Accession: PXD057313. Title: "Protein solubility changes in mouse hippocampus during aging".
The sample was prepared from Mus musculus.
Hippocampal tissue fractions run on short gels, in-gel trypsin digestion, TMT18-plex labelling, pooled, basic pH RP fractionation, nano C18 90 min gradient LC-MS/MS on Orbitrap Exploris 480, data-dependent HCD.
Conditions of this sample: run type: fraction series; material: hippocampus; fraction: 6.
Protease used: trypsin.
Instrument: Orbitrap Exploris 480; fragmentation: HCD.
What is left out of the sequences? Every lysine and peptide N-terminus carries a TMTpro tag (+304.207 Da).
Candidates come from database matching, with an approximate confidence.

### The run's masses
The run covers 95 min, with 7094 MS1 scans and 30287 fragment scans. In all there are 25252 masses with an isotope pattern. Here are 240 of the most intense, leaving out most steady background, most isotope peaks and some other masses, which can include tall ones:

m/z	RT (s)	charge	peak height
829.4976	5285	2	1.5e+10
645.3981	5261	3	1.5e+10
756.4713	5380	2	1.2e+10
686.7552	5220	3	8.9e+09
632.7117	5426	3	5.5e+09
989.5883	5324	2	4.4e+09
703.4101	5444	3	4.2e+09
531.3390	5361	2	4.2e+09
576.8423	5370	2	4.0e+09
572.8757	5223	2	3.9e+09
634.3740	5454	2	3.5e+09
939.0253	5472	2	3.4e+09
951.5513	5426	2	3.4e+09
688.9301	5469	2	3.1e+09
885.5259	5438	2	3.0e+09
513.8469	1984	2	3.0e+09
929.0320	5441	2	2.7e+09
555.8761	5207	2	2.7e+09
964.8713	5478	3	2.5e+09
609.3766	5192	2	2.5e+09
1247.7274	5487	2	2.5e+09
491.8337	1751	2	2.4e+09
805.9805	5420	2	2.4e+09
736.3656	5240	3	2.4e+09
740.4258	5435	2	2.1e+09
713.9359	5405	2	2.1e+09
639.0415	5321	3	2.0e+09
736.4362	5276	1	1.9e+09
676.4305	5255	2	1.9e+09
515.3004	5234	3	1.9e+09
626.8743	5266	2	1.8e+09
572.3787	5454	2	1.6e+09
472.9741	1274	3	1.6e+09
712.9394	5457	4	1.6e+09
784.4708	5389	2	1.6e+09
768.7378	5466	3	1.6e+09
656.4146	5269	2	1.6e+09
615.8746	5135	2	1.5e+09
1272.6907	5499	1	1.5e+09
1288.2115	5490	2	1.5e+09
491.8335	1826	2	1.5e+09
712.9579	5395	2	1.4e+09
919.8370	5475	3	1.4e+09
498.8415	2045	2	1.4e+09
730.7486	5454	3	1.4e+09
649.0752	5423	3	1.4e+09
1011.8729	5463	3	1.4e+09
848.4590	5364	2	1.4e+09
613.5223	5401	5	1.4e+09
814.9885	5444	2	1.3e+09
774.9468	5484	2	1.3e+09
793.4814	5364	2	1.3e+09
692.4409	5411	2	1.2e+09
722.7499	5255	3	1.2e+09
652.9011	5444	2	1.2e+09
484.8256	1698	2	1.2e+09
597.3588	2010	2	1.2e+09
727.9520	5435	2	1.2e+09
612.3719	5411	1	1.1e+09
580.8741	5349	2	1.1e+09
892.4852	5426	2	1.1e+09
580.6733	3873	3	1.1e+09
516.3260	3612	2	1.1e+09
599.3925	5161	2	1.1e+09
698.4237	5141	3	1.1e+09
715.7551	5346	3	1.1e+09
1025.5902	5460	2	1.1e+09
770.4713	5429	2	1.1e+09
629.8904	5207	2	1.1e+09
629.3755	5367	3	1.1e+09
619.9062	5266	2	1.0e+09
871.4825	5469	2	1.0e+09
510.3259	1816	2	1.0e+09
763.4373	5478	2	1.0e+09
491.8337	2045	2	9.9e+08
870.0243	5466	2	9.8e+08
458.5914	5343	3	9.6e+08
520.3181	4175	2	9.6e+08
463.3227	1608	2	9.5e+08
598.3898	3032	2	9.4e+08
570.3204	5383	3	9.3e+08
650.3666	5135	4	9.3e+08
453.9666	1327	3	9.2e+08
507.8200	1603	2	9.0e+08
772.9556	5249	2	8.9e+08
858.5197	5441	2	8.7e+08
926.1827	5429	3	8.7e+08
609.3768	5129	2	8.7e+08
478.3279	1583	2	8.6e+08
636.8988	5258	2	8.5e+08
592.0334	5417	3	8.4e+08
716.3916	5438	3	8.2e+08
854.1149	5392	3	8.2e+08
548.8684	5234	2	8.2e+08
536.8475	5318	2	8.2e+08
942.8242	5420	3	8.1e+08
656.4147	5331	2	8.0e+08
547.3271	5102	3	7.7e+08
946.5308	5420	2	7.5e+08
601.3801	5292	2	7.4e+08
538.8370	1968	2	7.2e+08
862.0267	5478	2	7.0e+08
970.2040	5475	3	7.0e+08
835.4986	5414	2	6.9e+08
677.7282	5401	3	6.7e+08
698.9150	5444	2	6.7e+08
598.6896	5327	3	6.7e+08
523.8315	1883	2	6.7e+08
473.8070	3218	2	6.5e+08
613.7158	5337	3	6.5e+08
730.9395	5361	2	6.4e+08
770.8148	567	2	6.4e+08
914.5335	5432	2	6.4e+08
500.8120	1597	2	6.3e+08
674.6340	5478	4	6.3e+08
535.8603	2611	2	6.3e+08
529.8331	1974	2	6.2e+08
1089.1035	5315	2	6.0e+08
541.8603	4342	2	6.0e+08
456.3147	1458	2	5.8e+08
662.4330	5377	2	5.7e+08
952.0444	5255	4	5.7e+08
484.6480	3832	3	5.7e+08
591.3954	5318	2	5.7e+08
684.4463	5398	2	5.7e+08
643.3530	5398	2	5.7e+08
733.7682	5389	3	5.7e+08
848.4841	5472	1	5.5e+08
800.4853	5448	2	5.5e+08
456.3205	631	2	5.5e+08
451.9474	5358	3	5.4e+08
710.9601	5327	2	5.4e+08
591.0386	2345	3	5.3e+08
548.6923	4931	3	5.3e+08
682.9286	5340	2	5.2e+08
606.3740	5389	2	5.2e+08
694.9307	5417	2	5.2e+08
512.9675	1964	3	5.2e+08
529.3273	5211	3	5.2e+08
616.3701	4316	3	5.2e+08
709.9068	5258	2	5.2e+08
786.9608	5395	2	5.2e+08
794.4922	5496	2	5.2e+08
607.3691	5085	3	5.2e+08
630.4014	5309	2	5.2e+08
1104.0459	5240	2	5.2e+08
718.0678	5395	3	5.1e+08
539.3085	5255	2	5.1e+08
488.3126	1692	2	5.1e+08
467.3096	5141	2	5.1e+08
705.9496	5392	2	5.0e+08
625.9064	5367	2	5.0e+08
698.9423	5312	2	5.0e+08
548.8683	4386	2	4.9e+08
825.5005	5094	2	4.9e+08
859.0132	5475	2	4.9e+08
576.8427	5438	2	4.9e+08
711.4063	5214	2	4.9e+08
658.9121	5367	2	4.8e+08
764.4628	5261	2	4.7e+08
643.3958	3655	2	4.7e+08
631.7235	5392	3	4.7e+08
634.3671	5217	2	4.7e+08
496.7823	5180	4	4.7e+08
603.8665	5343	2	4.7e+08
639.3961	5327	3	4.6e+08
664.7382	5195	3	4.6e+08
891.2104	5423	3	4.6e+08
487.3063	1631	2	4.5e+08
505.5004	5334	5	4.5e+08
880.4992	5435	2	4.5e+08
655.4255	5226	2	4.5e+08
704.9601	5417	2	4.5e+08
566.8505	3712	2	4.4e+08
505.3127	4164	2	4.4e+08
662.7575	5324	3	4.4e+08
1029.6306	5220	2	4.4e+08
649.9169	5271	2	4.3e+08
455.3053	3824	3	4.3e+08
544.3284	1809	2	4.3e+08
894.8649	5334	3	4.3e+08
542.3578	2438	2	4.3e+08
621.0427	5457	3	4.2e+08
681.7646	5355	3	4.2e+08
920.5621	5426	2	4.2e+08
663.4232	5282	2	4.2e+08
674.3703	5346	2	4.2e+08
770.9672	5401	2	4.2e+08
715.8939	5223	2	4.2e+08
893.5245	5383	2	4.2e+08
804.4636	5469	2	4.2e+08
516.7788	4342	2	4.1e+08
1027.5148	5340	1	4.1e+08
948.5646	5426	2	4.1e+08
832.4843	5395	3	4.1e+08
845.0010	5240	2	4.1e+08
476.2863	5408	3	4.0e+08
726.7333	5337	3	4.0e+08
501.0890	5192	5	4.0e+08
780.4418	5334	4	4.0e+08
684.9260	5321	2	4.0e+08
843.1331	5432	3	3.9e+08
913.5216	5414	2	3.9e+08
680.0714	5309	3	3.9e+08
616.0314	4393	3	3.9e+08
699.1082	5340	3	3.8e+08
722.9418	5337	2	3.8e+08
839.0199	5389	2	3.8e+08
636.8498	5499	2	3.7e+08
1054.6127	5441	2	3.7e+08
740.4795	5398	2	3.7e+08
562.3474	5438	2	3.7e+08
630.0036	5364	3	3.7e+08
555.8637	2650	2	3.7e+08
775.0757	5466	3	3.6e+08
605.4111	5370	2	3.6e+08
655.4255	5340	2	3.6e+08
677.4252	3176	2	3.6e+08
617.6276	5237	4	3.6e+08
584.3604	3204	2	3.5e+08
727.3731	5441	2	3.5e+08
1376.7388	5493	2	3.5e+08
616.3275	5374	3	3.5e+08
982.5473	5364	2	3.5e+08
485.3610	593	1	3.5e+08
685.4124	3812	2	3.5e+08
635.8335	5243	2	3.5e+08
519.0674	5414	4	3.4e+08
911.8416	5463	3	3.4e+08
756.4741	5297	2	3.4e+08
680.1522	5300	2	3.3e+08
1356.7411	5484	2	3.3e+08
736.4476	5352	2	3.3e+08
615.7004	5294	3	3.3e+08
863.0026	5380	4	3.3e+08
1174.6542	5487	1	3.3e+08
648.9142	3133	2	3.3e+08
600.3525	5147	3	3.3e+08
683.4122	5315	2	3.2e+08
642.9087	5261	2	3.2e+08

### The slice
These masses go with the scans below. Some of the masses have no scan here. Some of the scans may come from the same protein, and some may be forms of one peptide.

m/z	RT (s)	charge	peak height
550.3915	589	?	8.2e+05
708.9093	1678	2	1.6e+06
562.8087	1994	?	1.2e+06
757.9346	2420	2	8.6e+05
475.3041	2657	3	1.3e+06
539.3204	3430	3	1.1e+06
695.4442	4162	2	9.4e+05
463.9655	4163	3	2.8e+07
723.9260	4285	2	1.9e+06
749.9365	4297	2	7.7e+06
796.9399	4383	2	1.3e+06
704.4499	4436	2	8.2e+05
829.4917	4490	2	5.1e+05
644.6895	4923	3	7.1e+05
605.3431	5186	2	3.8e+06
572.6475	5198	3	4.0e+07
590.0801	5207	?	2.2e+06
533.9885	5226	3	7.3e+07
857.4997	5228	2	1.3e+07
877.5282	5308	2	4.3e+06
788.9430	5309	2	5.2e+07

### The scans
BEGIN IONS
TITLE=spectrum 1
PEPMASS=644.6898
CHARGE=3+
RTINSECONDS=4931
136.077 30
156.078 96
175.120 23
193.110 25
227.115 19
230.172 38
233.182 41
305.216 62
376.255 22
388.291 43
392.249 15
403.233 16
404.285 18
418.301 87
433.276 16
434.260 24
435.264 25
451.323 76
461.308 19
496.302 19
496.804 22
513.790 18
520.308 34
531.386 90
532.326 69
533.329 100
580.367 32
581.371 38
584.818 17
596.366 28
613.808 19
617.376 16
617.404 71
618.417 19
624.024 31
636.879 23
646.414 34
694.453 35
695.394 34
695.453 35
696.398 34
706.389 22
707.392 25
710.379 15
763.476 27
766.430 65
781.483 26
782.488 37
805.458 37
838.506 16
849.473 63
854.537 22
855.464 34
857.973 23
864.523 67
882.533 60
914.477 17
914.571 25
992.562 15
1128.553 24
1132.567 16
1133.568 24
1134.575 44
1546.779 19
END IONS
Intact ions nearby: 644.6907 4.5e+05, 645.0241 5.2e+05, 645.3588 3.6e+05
Assignment: LIYSTHM(ox)ADEK, confident
Protein: Cytoskeleton-associated protein 5 (Ckap5, A2AGT5)
Explained peaks: b2 531.386 | b1 418.301 | y1 451.323 | b5-H2O 864.523 | y4 766.430 | y5-CH4SO 849.473 | intact tag 305.216 | b5 882.533 | b3 694.453 | y3 695.394 | y2 580.367 | Imm-Y 136.077 | b4-H2O 763.476 | b4 781.483 | y7-H2O 1133.568 | a5 854.537

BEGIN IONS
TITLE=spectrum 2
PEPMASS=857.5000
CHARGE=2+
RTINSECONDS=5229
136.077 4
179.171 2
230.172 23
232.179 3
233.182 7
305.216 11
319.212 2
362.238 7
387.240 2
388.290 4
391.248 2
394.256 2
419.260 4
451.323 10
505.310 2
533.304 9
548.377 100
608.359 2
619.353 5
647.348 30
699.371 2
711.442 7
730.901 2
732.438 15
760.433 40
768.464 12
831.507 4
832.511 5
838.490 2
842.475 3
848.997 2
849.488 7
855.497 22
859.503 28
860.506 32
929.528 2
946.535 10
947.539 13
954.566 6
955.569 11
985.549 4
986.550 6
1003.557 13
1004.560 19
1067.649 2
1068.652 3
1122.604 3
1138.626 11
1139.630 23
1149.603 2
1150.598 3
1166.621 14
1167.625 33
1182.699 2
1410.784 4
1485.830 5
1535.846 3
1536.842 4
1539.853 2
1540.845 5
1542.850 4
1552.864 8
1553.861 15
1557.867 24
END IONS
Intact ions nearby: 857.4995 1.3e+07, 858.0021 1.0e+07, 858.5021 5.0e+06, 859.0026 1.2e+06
Assignment: GGNNLVSGYPK, confident
Protein: Hemopexin (Hpx, Q91X72)
Explained peaks: y2 548.377 | b5 760.433 | b4 647.348 | b6 859.503 | y5 855.497 | a5 732.438 | b9 1166.621 | b8 1003.557 | y4 768.464 | intact tag 305.216 | a9 1138.626 | b7 946.535 | y1 451.323 | b3 533.304 | y3 711.442 | b1 362.238 | y6 954.566 | a4 619.353 | a6 13C 832.511 | a6 831.507 | b8-H2O 985.549 | Imm-Y 136.077 | b2 419.260 | b6-NH3 842.475 | b9-NH3 1149.603 | a3 505.310 | y7 1067.649

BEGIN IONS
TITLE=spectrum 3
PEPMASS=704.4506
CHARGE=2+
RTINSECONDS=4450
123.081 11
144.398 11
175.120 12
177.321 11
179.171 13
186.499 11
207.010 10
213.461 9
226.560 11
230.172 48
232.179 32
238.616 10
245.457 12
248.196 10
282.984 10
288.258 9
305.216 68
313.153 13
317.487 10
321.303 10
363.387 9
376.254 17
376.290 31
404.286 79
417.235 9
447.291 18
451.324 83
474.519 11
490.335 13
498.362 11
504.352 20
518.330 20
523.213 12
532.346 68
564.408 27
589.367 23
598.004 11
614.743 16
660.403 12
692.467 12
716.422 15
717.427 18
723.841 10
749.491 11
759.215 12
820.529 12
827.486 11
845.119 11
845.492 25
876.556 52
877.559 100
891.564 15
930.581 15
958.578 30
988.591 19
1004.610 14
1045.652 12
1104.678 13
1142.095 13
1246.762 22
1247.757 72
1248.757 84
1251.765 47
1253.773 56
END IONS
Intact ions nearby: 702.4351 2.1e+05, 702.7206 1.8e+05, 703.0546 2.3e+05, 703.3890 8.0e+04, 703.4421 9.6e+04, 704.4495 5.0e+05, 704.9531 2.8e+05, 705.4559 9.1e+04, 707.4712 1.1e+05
Assignment: VQPSQIK, probable
Protein: Bridge-like lipid transfer protein family member 1 (Bltp1, A2AAE1)
Explained peaks: y1 451.324 | b1 404.286 | b2 532.346 | intact tag 305.216 | y5 876.556 | a1 376.290 | y2 564.408 | a2 504.352 | y6 1004.610 | int. QPS 313.153 | y3 692.467
Probably co-isolated: AAAAAGAGLK (2+), giving b2 447.291 | b3 518.330 | b4 589.367 | b5 660.403 | b6 717.427 | y5 749.491 | y6 820.529 | y7 891.564 | b9 958.578

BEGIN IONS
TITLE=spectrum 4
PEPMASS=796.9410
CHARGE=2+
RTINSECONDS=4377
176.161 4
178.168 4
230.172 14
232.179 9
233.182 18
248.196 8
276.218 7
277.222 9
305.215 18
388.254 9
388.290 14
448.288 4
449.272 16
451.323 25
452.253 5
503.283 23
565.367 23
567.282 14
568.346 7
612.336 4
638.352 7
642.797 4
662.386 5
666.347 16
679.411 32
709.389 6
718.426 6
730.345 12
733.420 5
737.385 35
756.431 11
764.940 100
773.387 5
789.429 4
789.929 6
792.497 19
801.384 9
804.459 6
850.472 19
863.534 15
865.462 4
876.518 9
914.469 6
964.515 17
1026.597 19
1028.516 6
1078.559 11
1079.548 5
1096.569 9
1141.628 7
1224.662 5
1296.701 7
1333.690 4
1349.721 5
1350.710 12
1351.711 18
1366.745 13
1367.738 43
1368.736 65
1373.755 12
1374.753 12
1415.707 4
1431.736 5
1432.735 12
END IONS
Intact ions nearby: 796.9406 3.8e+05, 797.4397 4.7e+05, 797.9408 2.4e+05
Assignment: M(ox)DYALNNK, confident
Protein: Rap guanine nucleotide exchange factor 4 (Rapgef4, Q9EQZ6)
Explained peaks: precursor-CH4SO²⁺ 764.940 | b4-CH4SO 737.385 | y3 679.411 | y1 451.323 | y2 565.367 | b2-CH4SO 503.283 | b5-CH4SO 850.472 | y4 792.497 | y6 1026.597 | intact tag 305.215 | b6-CH4SO 964.515 | b3-CH4SO 666.347 | y5 863.534 | b2 567.282 | b3 730.345 | b7-CH4SO 1078.559 | b4 801.384 | y7 1141.628 | b5 914.469 | b6 1028.516 | b1 452.253 | y3-NH3 662.386 | a4 773.387

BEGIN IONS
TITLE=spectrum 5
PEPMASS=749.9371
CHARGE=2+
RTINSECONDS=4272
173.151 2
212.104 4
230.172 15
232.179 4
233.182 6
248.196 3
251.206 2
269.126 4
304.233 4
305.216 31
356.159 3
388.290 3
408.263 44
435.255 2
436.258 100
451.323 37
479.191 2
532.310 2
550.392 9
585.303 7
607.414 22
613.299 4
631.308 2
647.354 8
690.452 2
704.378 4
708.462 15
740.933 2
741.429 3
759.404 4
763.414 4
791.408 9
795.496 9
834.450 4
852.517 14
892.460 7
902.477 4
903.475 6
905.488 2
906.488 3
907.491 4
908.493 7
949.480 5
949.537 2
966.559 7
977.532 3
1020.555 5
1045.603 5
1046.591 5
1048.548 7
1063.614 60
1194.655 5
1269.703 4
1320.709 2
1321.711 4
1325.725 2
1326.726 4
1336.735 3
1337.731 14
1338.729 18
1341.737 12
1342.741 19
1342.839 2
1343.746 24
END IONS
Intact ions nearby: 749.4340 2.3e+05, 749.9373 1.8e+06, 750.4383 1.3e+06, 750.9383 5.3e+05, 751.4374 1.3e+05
Assignment: MPNGSTGVK, confident
Protein: Heat shock 70 kDa protein 4L (Hspa4l, P48722)
Explained peaks: b1 436.258 | y8 1063.614 | a1 408.263 | y1 451.323 | intact tag 305.216 | y3 607.414 | y4 708.462 | y6 852.517 | b5 791.408 | y2 550.392 | y5 795.496 | b3 647.354 | b8 1048.548 | y7 966.559 | b6 892.460 | y8-H2O 1045.603 | b7 949.480 | y8-NH3 1046.591 | a8 1020.555 | int. PN 212.104 | b4 704.378 | int. PNG 269.126 | a5 763.414 | int. PNGS 356.159 | precursor-NH3²⁺ 741.429 | y8²⁺ 532.310 | precursor-H2O²⁺ 740.933 | y7-NH3 949.537 | y4-H2O 690.452

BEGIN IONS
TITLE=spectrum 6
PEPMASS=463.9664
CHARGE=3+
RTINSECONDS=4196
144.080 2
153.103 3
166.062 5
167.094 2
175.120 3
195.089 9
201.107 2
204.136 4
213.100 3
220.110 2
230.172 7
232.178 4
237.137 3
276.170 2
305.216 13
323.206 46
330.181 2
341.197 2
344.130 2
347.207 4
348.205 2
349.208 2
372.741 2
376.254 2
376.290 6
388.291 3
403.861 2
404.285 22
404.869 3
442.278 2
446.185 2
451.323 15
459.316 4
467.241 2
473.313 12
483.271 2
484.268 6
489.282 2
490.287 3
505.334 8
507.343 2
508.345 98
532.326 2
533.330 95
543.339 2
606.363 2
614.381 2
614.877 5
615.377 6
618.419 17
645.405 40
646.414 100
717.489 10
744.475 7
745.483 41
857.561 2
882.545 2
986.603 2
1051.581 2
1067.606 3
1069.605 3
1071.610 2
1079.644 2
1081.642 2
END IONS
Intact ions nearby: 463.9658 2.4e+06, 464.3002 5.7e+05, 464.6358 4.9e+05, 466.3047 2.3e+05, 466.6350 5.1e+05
Assignment: VELVHGK, confident
Protein: Cytoskeleton-associated protein 5 (Ckap5, A2AGT5)
Explained peaks: b3 646.414 | y2 508.345 | b2 533.330 | y3²⁺ 323.206 | b4 745.483 | y3 645.405 | b1 404.285 | a3 618.419 | y1 451.323 | intact tag 305.216 | a4 717.489 | int. HG 195.089 | a2 505.334 | y4 744.475 | a1 376.290 | int. VH 237.137 | b5 882.545 | int. HG-CO 167.094 | y5 857.561 | y4²⁺ 372.741 | y6 986.603

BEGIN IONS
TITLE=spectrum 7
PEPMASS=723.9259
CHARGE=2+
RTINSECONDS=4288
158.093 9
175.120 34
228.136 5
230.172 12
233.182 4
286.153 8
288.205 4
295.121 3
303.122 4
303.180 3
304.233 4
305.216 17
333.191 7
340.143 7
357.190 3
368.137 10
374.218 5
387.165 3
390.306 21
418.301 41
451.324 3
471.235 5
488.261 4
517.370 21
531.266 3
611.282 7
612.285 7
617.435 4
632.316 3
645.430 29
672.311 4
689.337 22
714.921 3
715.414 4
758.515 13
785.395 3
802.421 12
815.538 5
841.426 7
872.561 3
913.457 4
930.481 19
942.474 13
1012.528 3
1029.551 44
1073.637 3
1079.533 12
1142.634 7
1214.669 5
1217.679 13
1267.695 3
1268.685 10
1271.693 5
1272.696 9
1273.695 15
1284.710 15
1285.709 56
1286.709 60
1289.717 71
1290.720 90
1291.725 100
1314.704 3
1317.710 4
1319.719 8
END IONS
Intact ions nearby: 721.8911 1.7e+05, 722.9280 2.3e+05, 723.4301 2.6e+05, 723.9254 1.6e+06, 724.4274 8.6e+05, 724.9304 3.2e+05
Assignment: IVQIGGSNAQR, confident
Protein: Tetratricopeptide repeat protein 38 (Ttc38, A3KMP2)
Explained peaks: y10 1029.551 | b1 418.301 | y1 175.120 | b3 645.430 | y7 689.337 | a1 390.306 | b2 517.370 | y9 930.481 | intact tag 305.216 | b4 758.515 | y8 802.421 | y1-NH3 158.093 | y2-NH3 286.153 | b5 815.538 | int. IGG 228.136 | y4-NH3 471.235 | y3 374.218 | precursor-NH3²⁺ 715.414 | y4 488.261 | y9-NH3 913.457 | y7-NH3 672.311 | a3 617.435 | y3-NH3 357.190 | y6 632.316 | y10-NH3 1012.528 | y2 303.180 | y8-NH3 785.395 | b8 1073.637 | b6 872.561 | precursor-H2O²⁺ 714.921

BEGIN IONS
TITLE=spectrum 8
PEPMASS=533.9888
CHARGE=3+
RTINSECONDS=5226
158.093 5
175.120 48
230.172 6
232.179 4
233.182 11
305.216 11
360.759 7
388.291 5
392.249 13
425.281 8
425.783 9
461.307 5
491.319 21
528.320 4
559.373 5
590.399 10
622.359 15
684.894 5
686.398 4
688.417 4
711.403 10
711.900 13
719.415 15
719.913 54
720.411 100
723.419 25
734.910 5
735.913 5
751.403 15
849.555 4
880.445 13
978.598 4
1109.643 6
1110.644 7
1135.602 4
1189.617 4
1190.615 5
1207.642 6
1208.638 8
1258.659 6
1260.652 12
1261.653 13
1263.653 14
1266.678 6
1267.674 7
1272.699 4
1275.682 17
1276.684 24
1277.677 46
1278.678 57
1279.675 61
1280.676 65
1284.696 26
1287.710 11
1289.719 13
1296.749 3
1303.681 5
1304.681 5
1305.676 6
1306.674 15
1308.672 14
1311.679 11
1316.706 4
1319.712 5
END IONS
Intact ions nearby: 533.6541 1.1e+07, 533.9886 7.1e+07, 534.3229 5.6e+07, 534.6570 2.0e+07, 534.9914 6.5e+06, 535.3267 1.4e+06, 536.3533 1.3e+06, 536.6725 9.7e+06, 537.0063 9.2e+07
Assignment: SVMEELKR, confident
Protein: Protein mago nashi homolog 2 (Magohb, Q9CQL1) (or a close relative)
Explained peaks: y1 175.120 | b2 491.319 | b3 622.359 | b4 751.403 | b1 392.249 | b5 880.445 | intact tag 305.216 | y2-NH3 590.399 | y4²⁺ 425.281 | y6 13C 1110.644 | y3²⁺ 360.759 | y6 1109.643 | y1-NH3 158.093 | y4 849.555 | y5 978.598

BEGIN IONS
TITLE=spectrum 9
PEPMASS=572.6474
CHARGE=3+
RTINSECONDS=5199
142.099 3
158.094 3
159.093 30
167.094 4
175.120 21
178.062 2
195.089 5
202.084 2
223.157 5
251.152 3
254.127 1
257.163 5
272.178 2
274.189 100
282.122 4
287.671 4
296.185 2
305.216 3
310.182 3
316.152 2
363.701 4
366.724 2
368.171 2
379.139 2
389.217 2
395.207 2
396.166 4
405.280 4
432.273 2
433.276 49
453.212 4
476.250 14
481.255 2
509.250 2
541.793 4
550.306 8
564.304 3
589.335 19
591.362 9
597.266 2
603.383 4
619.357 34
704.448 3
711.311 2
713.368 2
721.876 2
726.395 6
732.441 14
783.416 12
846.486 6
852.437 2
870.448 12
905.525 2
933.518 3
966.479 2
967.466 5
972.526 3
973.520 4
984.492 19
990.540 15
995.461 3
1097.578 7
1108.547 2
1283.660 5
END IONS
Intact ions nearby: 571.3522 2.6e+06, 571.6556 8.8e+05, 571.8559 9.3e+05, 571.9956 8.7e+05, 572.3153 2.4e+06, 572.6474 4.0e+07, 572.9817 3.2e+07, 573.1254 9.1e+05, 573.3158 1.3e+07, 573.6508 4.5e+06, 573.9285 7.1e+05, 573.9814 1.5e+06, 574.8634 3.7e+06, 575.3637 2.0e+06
Assignment: QWLNSGHISDVR, confident
Protein: Protein phosphatase 1 regulatory subunit 12A (Ppp1r12a, Q9DBR7)
Explained peaks: y2 274.189 | b1 433.276 | b2 619.357 | Imm-W 159.093 | y1 175.120 | y9 984.492 | y5 589.335 | b6 990.540 | y4 476.250 | b3 732.441 | y8 870.448 | y7 783.416 | a2 591.362 | y10 1097.578 | y6 726.395 | b4 846.486 | int. GH 195.089 | y9-NH3 967.466 | y11 1283.660 | int. HI-CO 223.157 | y2-NH3 257.163 | a1 405.280 | int. NSGH 396.166 | b6-NH3 973.520 | int. GH-CO 167.094 | int. HISD 453.212 | int. SGH 282.122 | y6²⁺ 363.701 | int. HI 251.152 | b7²⁺ 564.304 | y1-NH3 158.094 | a3 704.448 | b5 933.518 | intact tag 305.216 | b6-H2O 972.526 | y8-H2O 852.437 | b10²⁺ 721.876 | y9-H2O 966.479 | b10-NH3²⁺ 713.368 | int. SGHI 395.207 | int. ISD 316.152 | y3 389.217 | a5 905.525 | int. NS 202.084

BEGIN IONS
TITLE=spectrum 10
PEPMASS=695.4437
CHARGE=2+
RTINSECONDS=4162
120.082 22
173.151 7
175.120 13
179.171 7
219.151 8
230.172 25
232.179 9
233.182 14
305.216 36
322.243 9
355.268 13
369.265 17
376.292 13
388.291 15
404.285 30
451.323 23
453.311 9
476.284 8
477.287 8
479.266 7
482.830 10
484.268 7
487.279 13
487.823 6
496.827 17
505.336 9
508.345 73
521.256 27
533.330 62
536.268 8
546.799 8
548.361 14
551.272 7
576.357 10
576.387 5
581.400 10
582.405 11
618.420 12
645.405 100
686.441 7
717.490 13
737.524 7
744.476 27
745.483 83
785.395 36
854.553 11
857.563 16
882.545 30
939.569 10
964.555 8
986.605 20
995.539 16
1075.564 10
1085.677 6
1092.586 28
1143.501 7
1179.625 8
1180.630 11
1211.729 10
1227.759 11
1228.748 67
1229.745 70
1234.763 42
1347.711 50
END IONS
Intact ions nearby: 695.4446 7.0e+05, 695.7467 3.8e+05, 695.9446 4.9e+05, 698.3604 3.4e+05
Same neutral mass as scan 6, in a different charge state. Shared peaks include that scan's b4, b5, y1, y2, y3, y4, y5 and y6.
Assignment: VELVHGK, confident
Protein: Cytoskeleton-associated protein 5 (Ckap5, A2AGT5)
Explained peaks: y3 645.405 | b4 745.483 | y2 508.345 | b2 533.330 | intact tag 305.216 | b5 882.545 | b1 404.285 | y4 744.476 | y1 451.323 | y6 986.605 | y5 857.563 | a1 376.292 | a4 717.490 | a3 618.420 | a5 854.553 | b6 939.569 | a2 505.336 | int. ELVH 479.266 | precursor-H2O²⁺ 686.441

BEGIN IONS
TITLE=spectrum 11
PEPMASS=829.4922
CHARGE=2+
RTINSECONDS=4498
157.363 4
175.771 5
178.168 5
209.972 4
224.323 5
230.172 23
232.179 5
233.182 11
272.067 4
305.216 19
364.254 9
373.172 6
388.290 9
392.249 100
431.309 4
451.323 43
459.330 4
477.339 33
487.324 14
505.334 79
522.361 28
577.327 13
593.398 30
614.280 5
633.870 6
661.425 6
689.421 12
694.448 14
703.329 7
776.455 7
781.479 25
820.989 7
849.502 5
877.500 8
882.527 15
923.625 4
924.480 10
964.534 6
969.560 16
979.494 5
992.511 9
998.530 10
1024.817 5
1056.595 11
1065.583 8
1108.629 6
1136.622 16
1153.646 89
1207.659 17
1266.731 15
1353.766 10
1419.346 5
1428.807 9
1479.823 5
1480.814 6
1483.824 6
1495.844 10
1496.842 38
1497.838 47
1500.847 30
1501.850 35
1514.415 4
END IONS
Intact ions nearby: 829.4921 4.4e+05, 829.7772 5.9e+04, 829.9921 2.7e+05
Assignment: SLPSSTSTAAK, confident
Protein: Protein phosphatase 1 regulatory subunit 12A (Ppp1r12a, Q9DBR7)
Explained peaks: b1 392.249 | y9 1153.646 | b2 505.334 | y1 451.323 | a2 477.339 | y3 593.398 | y2 522.361 | y5 781.479 | intact tag 305.216 | b10 1207.659 | y7 969.560 | b9 1136.622 | y10 1266.731 | y6 882.527 | y4 694.448 | b2-H2O 487.324 | y9²⁺ 577.327 | b4 689.421 | y8 1056.595 | a1 364.254 | b6 877.500 | b8 1065.583 | b5 776.455 | a4 661.425 | b7 964.534 | y10²⁺ 633.870 | a9 1108.629 | int. PSST 373.172 | a6 849.502

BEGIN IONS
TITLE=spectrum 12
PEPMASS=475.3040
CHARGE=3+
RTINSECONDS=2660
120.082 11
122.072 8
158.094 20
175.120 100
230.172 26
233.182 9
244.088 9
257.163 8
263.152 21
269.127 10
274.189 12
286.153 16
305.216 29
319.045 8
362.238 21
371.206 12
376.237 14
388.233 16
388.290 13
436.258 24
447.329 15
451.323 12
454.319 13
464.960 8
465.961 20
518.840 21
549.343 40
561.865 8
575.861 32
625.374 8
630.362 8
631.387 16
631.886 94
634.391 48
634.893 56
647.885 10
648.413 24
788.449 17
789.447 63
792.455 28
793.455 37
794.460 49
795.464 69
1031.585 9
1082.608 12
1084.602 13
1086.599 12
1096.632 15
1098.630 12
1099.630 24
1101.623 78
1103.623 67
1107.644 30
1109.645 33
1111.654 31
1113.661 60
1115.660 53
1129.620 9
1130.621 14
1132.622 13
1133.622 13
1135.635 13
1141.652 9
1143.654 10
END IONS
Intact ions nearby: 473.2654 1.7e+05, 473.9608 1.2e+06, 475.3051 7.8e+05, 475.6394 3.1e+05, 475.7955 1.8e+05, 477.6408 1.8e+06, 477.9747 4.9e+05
Assignment: GKLENVR, confident
Protein: Bridge-like lipid transfer protein family member 1 (Bltp1, A2AAE1)
Explained peaks: y1 175.120 | b5²⁺ 575.861 | intact tag 305.216 | b1 362.238 | b4²⁺ 518.840 | y1-NH3 158.094 | y3 388.233 | b3²⁺ 454.319 | y3-NH3 371.206 | y2 274.189 | y5 630.362 | y2-NH3 257.163

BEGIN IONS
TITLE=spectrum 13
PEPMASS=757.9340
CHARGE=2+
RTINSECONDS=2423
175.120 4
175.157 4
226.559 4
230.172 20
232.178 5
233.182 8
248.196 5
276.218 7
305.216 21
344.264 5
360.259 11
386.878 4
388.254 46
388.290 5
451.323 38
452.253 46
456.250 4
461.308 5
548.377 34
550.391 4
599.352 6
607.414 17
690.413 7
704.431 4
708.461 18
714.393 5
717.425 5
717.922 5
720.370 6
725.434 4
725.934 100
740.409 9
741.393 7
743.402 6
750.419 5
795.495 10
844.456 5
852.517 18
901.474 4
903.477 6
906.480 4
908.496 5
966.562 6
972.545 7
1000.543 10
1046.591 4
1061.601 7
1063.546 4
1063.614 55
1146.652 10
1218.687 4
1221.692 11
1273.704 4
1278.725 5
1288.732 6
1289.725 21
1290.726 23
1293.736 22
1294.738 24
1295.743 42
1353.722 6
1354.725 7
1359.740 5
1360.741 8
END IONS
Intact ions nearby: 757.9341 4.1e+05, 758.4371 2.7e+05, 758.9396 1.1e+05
Against scan 5, the neutral mass is about 15.99 Da heavier. Shared peaks include that scan's y1, y2, y3, y4, y5, y6, y7 and y8. Shifted by that mass: scan 5's b1 to 452.253, b4 to 720.370.
Assignment: M(ox)PNGSTGVK, confident
Protein: Heat shock 70 kDa protein 4L (Hspa4l, P48722)
Explained peaks: precursor-CH4SO²⁺ 725.934 | y8 1063.614 | b1 452.253 | y1 451.323 | intact tag 305.216 | y6 852.517 | y4 708.461 | y3 607.414 | b8-CH4SO 1000.543 | y5 795.495 | b5-CH4SO 743.402 | b4 720.370 | b3-CH4SO 599.352 | y7 966.562 | b6-CH4SO 844.456 | b7-CH4SO 901.474 | y2 550.391 | y8-NH3 1046.591

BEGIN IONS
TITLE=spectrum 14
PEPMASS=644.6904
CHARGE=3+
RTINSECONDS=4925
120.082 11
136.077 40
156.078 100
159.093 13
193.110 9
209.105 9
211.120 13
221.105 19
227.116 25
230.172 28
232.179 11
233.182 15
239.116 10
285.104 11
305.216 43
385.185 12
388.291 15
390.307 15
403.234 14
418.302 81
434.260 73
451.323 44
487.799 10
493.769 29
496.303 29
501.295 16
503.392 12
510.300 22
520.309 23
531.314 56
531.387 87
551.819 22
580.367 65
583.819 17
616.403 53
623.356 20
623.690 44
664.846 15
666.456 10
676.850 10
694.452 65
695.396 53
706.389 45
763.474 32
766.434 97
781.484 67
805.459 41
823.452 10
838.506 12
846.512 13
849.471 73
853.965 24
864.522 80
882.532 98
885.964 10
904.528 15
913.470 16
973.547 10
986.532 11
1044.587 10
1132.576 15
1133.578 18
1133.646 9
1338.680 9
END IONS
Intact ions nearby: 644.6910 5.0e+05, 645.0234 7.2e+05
Same precursor as scan 1 and at about the same time. The peaks in common include that scan's b2, b3, b4, b5, y1, y2, y3 and y4.
Assignment: LIYSTHM(ox)ADEK, confident
Protein: Cytoskeleton-associated protein 5 (Ckap5, A2AGT5)
Explained peaks: b5 882.532 | y4 766.434 | b2 531.387 | b1 418.302 | b5-H2O 864.522 | y5-CH4SO 849.471 | b4 781.484 | y2 580.367 | b3 694.452 | y3 695.396 | y1 451.323 | precursor-CH4SO³⁺ 13C 623.690 | intact tag 305.216 | Imm-Y 136.077 | b4-H2O 763.474 | b6²⁺ 510.300 | precursor-CH4SO³⁺ 623.356 | int. TH-H2O 221.105 | b7²⁺ 583.819 | y5 913.470 | b6-H2O²⁺ 501.295 | a1 390.307 | int. TH-CO 211.120 | a2 503.392 | int. HM(ox) 285.104 | y6-CH4SO 986.532 | int. TH 239.116 | a3 666.456 | b9²⁺ 676.850

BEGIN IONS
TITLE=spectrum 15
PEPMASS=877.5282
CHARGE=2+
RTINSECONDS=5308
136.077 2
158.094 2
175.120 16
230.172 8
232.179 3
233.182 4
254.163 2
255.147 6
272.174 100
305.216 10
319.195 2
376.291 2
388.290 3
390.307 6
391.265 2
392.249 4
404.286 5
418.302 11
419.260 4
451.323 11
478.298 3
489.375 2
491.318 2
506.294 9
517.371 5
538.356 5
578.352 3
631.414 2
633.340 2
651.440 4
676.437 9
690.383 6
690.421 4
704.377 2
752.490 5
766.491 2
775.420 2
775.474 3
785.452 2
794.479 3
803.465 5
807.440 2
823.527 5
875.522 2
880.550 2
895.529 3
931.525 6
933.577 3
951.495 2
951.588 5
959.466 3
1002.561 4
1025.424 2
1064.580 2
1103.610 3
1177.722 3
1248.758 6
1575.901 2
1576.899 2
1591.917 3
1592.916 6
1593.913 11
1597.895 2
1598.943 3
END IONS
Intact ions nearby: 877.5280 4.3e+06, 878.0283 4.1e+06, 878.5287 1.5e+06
Assignment: SNPSIQATLSK, confident
Protein: CREB-regulated transcription coactivator 3 (Crtc3, Q91X84)
Explained peaks: y1 451.323 | intact tag 305.216 | b2 506.294 | b6 931.525 | b4 690.383 | y9 1248.758 | y2 538.356 | b5 803.465 | y5 823.527 | y6 951.588 | y4 752.490 | b1 392.249 | y3 651.440 | b7 1002.561 | b8 1103.610 | a5 775.474 | a2 478.298 | y6-H2O 933.577 | b5-H2O 785.452

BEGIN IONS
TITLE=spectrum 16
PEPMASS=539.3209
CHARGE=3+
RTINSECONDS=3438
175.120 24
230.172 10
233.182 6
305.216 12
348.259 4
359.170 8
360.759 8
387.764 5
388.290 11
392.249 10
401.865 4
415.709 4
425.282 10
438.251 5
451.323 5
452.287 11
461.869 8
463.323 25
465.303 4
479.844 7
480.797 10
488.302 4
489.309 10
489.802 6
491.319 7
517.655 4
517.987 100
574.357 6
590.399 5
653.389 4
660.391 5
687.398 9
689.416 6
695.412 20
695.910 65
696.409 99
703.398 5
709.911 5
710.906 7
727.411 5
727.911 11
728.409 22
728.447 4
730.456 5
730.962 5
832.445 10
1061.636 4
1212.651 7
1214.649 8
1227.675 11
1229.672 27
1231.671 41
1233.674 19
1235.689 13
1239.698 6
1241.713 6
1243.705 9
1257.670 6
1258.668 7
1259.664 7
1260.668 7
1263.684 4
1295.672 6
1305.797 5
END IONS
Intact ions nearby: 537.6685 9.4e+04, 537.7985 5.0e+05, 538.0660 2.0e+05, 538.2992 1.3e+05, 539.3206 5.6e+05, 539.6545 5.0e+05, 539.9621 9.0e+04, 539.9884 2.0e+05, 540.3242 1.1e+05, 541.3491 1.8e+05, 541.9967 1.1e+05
Against scan 8, the neutral mass is about 16.00 Da heavier. Recurring here: scan 8's b1, b2, y1, y3²⁺ and y4²⁺.
Assignment: SVM(ox)EELKR, probable
Protein: Protein mago nashi homolog 2 (Magohb, Q9CQL1) (or a close relative)
Explained peaks: precursor-CH4SO³⁺ 517.987 | a2 463.323 | y1 175.120 | intact tag 305.216 | y4²⁺ 425.282 | b5-CH4SO 832.445 | y5-H2O²⁺ 480.797 | b1 392.249 | y3²⁺ 360.759 | b2 491.319 | y5²⁺ 489.802 | b3-CH4SO 574.357 | y2-NH3 590.399 | b4-CH4SO 703.398 | y6-CH4SO 1061.636

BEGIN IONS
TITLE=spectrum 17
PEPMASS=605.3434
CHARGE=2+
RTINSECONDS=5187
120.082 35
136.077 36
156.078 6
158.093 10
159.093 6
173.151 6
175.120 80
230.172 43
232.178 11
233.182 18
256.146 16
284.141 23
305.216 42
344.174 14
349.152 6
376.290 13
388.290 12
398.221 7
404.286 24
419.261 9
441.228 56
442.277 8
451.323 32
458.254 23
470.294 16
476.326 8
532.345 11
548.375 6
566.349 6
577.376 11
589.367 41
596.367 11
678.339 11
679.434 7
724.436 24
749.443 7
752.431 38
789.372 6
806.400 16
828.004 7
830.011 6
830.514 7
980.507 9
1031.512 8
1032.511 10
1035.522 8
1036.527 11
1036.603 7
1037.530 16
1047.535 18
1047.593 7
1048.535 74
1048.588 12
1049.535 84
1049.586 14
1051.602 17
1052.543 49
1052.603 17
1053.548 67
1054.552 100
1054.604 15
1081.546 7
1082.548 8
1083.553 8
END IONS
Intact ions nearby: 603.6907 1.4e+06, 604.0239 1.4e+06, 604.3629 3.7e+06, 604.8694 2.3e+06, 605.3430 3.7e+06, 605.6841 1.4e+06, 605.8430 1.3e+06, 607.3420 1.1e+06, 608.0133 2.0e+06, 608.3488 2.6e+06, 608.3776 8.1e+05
Assignment: VQGYPWR, probable
Protein: Nuclear receptor coactivator 7 (Ncoa7, Q6DFV7)
Explained peaks: y1 175.120 | y3-NH3 441.228 | intact tag 305.216 | b3 589.367 | b4 752.431 | Imm-Y 136.077 | a4 724.436 | b1 404.286 | y3 458.254 | y6 806.400 | y2-NH3 344.174 | a1 376.290 | b2 532.345 | y5 678.339 | y1-NH3 158.093 | y6-NH3 789.372 | Imm-W 159.093 | int. QGY 349.152

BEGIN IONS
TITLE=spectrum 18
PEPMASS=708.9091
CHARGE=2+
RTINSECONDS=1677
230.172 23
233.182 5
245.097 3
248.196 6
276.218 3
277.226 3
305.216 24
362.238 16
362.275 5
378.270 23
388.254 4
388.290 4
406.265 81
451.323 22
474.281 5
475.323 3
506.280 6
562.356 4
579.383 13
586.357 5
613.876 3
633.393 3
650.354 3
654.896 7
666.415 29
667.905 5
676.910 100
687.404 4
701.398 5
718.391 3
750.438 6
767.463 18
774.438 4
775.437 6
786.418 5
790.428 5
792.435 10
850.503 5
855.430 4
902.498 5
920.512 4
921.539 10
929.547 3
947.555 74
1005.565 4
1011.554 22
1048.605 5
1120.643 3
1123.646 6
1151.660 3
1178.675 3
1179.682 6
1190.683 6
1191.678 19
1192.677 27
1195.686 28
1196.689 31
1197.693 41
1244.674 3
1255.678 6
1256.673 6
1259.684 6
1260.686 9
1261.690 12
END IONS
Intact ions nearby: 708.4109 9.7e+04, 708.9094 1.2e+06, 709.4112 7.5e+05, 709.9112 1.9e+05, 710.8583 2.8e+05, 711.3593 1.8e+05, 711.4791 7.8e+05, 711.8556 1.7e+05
Assignment: TPM(ox)TSQK, confident
Protein: Hydroxyacyl-coenzyme A dehydrogenase, mitochondrial (Hadh, Q61425)
Explained peaks: precursor-CH4SO²⁺ 676.910 | b1 406.265 | y6-CH4SO 947.555 | y3 666.415 | intact tag 305.216 | a1 378.270 | y6 1011.554 | y1 451.323 | y4 767.463 | y2 579.383 | y4-NH3 750.438 | y6²⁺ 506.280 | y6-CH4SO²⁺ 474.281 | y5-CH4SO 850.503 | b6-CH4SO 902.498 | b3-CH4SO 586.357 | y2-NH3 562.356 | b5-CH4SO 774.438 | b4-CH4SO 687.404 | b3 650.354 | a2 475.323

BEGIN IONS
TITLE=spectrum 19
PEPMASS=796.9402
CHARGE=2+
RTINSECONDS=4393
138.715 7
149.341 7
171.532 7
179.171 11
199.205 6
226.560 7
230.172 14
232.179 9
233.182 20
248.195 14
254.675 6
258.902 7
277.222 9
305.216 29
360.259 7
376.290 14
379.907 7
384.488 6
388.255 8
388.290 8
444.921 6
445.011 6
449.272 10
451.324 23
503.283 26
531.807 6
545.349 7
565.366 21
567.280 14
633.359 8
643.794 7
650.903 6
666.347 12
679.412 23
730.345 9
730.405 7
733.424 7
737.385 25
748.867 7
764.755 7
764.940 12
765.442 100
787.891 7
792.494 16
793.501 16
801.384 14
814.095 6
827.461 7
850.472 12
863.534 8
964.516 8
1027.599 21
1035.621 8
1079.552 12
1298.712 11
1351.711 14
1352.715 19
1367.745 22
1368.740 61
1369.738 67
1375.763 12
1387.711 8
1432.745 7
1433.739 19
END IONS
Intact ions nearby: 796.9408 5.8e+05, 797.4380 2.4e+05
The same precursor as scan 4 and at about the same time. Recurring here: that scan's b2, b3, b4, y1, y2, y3, y4 and y5.
Assignment: M(ox)DYALNNK, probable
Protein: Rap guanine nucleotide exchange factor 4 (Rapgef4, Q9EQZ6)
Explained peaks: intact tag 305.216 | b2-CH4SO 503.283 | b4-CH4SO 737.385 | y3 679.412 | y1 451.324 | y2 565.366 | y4 13C 793.501 | y4 792.494 | b2 567.280 | b4 801.384 | precursor-CH4SO²⁺ 764.940 | b5-CH4SO 850.472 | b3-CH4SO 666.347 | b3 730.345 | b6-CH4SO 964.516 | y5 863.534

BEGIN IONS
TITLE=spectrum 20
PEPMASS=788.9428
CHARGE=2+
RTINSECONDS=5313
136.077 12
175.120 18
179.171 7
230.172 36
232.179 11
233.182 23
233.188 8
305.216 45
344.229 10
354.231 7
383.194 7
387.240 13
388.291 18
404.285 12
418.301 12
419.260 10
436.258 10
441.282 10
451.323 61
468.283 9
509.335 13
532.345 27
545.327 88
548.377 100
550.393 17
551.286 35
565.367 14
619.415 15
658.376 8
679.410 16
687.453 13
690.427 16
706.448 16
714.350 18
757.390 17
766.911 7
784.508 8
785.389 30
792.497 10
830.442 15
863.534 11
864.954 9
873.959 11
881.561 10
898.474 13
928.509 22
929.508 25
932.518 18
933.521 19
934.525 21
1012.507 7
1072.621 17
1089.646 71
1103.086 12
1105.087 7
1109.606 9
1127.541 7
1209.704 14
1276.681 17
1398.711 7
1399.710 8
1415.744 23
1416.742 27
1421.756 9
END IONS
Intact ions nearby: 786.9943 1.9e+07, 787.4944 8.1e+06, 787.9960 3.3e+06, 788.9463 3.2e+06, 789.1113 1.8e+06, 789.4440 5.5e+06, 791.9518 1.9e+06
Against scan 19, this peptide measures about 15.99 Da lighter. Shared peaks include that scan's y1, y2, y3, y4 and y5. Moved by the same mass: scan 19's b2 to 551.286, b3 to 714.350, b4 to 785.389.
Assignment: MDYALNNK, confident
Protein: Rap guanine nucleotide exchange factor 4 (Rapgef4, Q9EQZ6)
Explained peaks: y1 451.323 | intact tag 305.216 | b2 551.286 | b4 785.389 | b3 714.350 | a4 757.390 | y3 679.410 | y2 565.367 | b5 898.474 | Imm-Y 136.077 | y5 863.534 | b1 436.258 | y4 792.497 | b6 1012.507

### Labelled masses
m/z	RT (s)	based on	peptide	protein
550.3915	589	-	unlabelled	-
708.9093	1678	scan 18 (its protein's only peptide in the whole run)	TPM(ox)TSQK	Hadh (rests on one peptide)
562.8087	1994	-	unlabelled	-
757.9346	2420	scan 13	M(ox)PNGSTGVK	Hspa4l
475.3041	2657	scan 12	GKLENVR	Bltp1
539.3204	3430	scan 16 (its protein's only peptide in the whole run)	SVM(ox)EELKR	Magohb (or a close relative) (rests on one peptide)
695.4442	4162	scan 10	VELVHGK	Ckap5
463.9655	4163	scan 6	VELVHGK	Ckap5
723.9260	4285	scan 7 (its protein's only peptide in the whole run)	IVQIGGSNAQR	Ttc38 (rests on one peptide)
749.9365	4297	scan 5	MPNGSTGVK	Hspa4l
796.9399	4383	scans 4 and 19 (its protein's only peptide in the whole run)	M(ox)DYALNNK	Rapgef4 (rests on one peptide)
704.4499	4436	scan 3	VQPSQIK	Bltp1
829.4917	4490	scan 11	SLPSSTSTAAK	Ppp1r12a
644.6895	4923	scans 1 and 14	LIYSTHM(ox)ADEK	Ckap5
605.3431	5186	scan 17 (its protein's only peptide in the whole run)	VQGYPWR	Ncoa7 (rests on one peptide)
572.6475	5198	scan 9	QWLNSGHISDVR	Ppp1r12a
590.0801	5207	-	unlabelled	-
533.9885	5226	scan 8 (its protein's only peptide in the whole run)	SVMEELKR	Magohb (or a close relative) (rests on one peptide)
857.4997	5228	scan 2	GGNNLVSGYPK	Hpx
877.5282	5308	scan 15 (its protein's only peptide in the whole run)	SNPSIQATLSK	Crtc3 (rests on one peptide)
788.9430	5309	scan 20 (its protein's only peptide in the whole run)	MDYALNNK	Rapgef4 (rests on one peptide)

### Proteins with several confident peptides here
- Scans 1, 6, 10 and 14: 2 peptides of Cytoskeleton-associated protein 5 (Ckap5, A2AGT5). These scans cover residues 497-503 and 1594-1604 of its 2032 residues.
- Scans 3 and 12: 2 peptides of Bridge-like lipid transfer protein family member 1 (Bltp1, A2AAE1). These scans cover residues 252-258 and 4049-4055 of its 5005 residues.
- Scans 9 and 11: 2 peptides of Protein phosphatase 1 regulatory subunit 12A (Ppp1r12a, Q9DBR7). These scans cover residues 183-194 and 585-595 of its 1029 residues.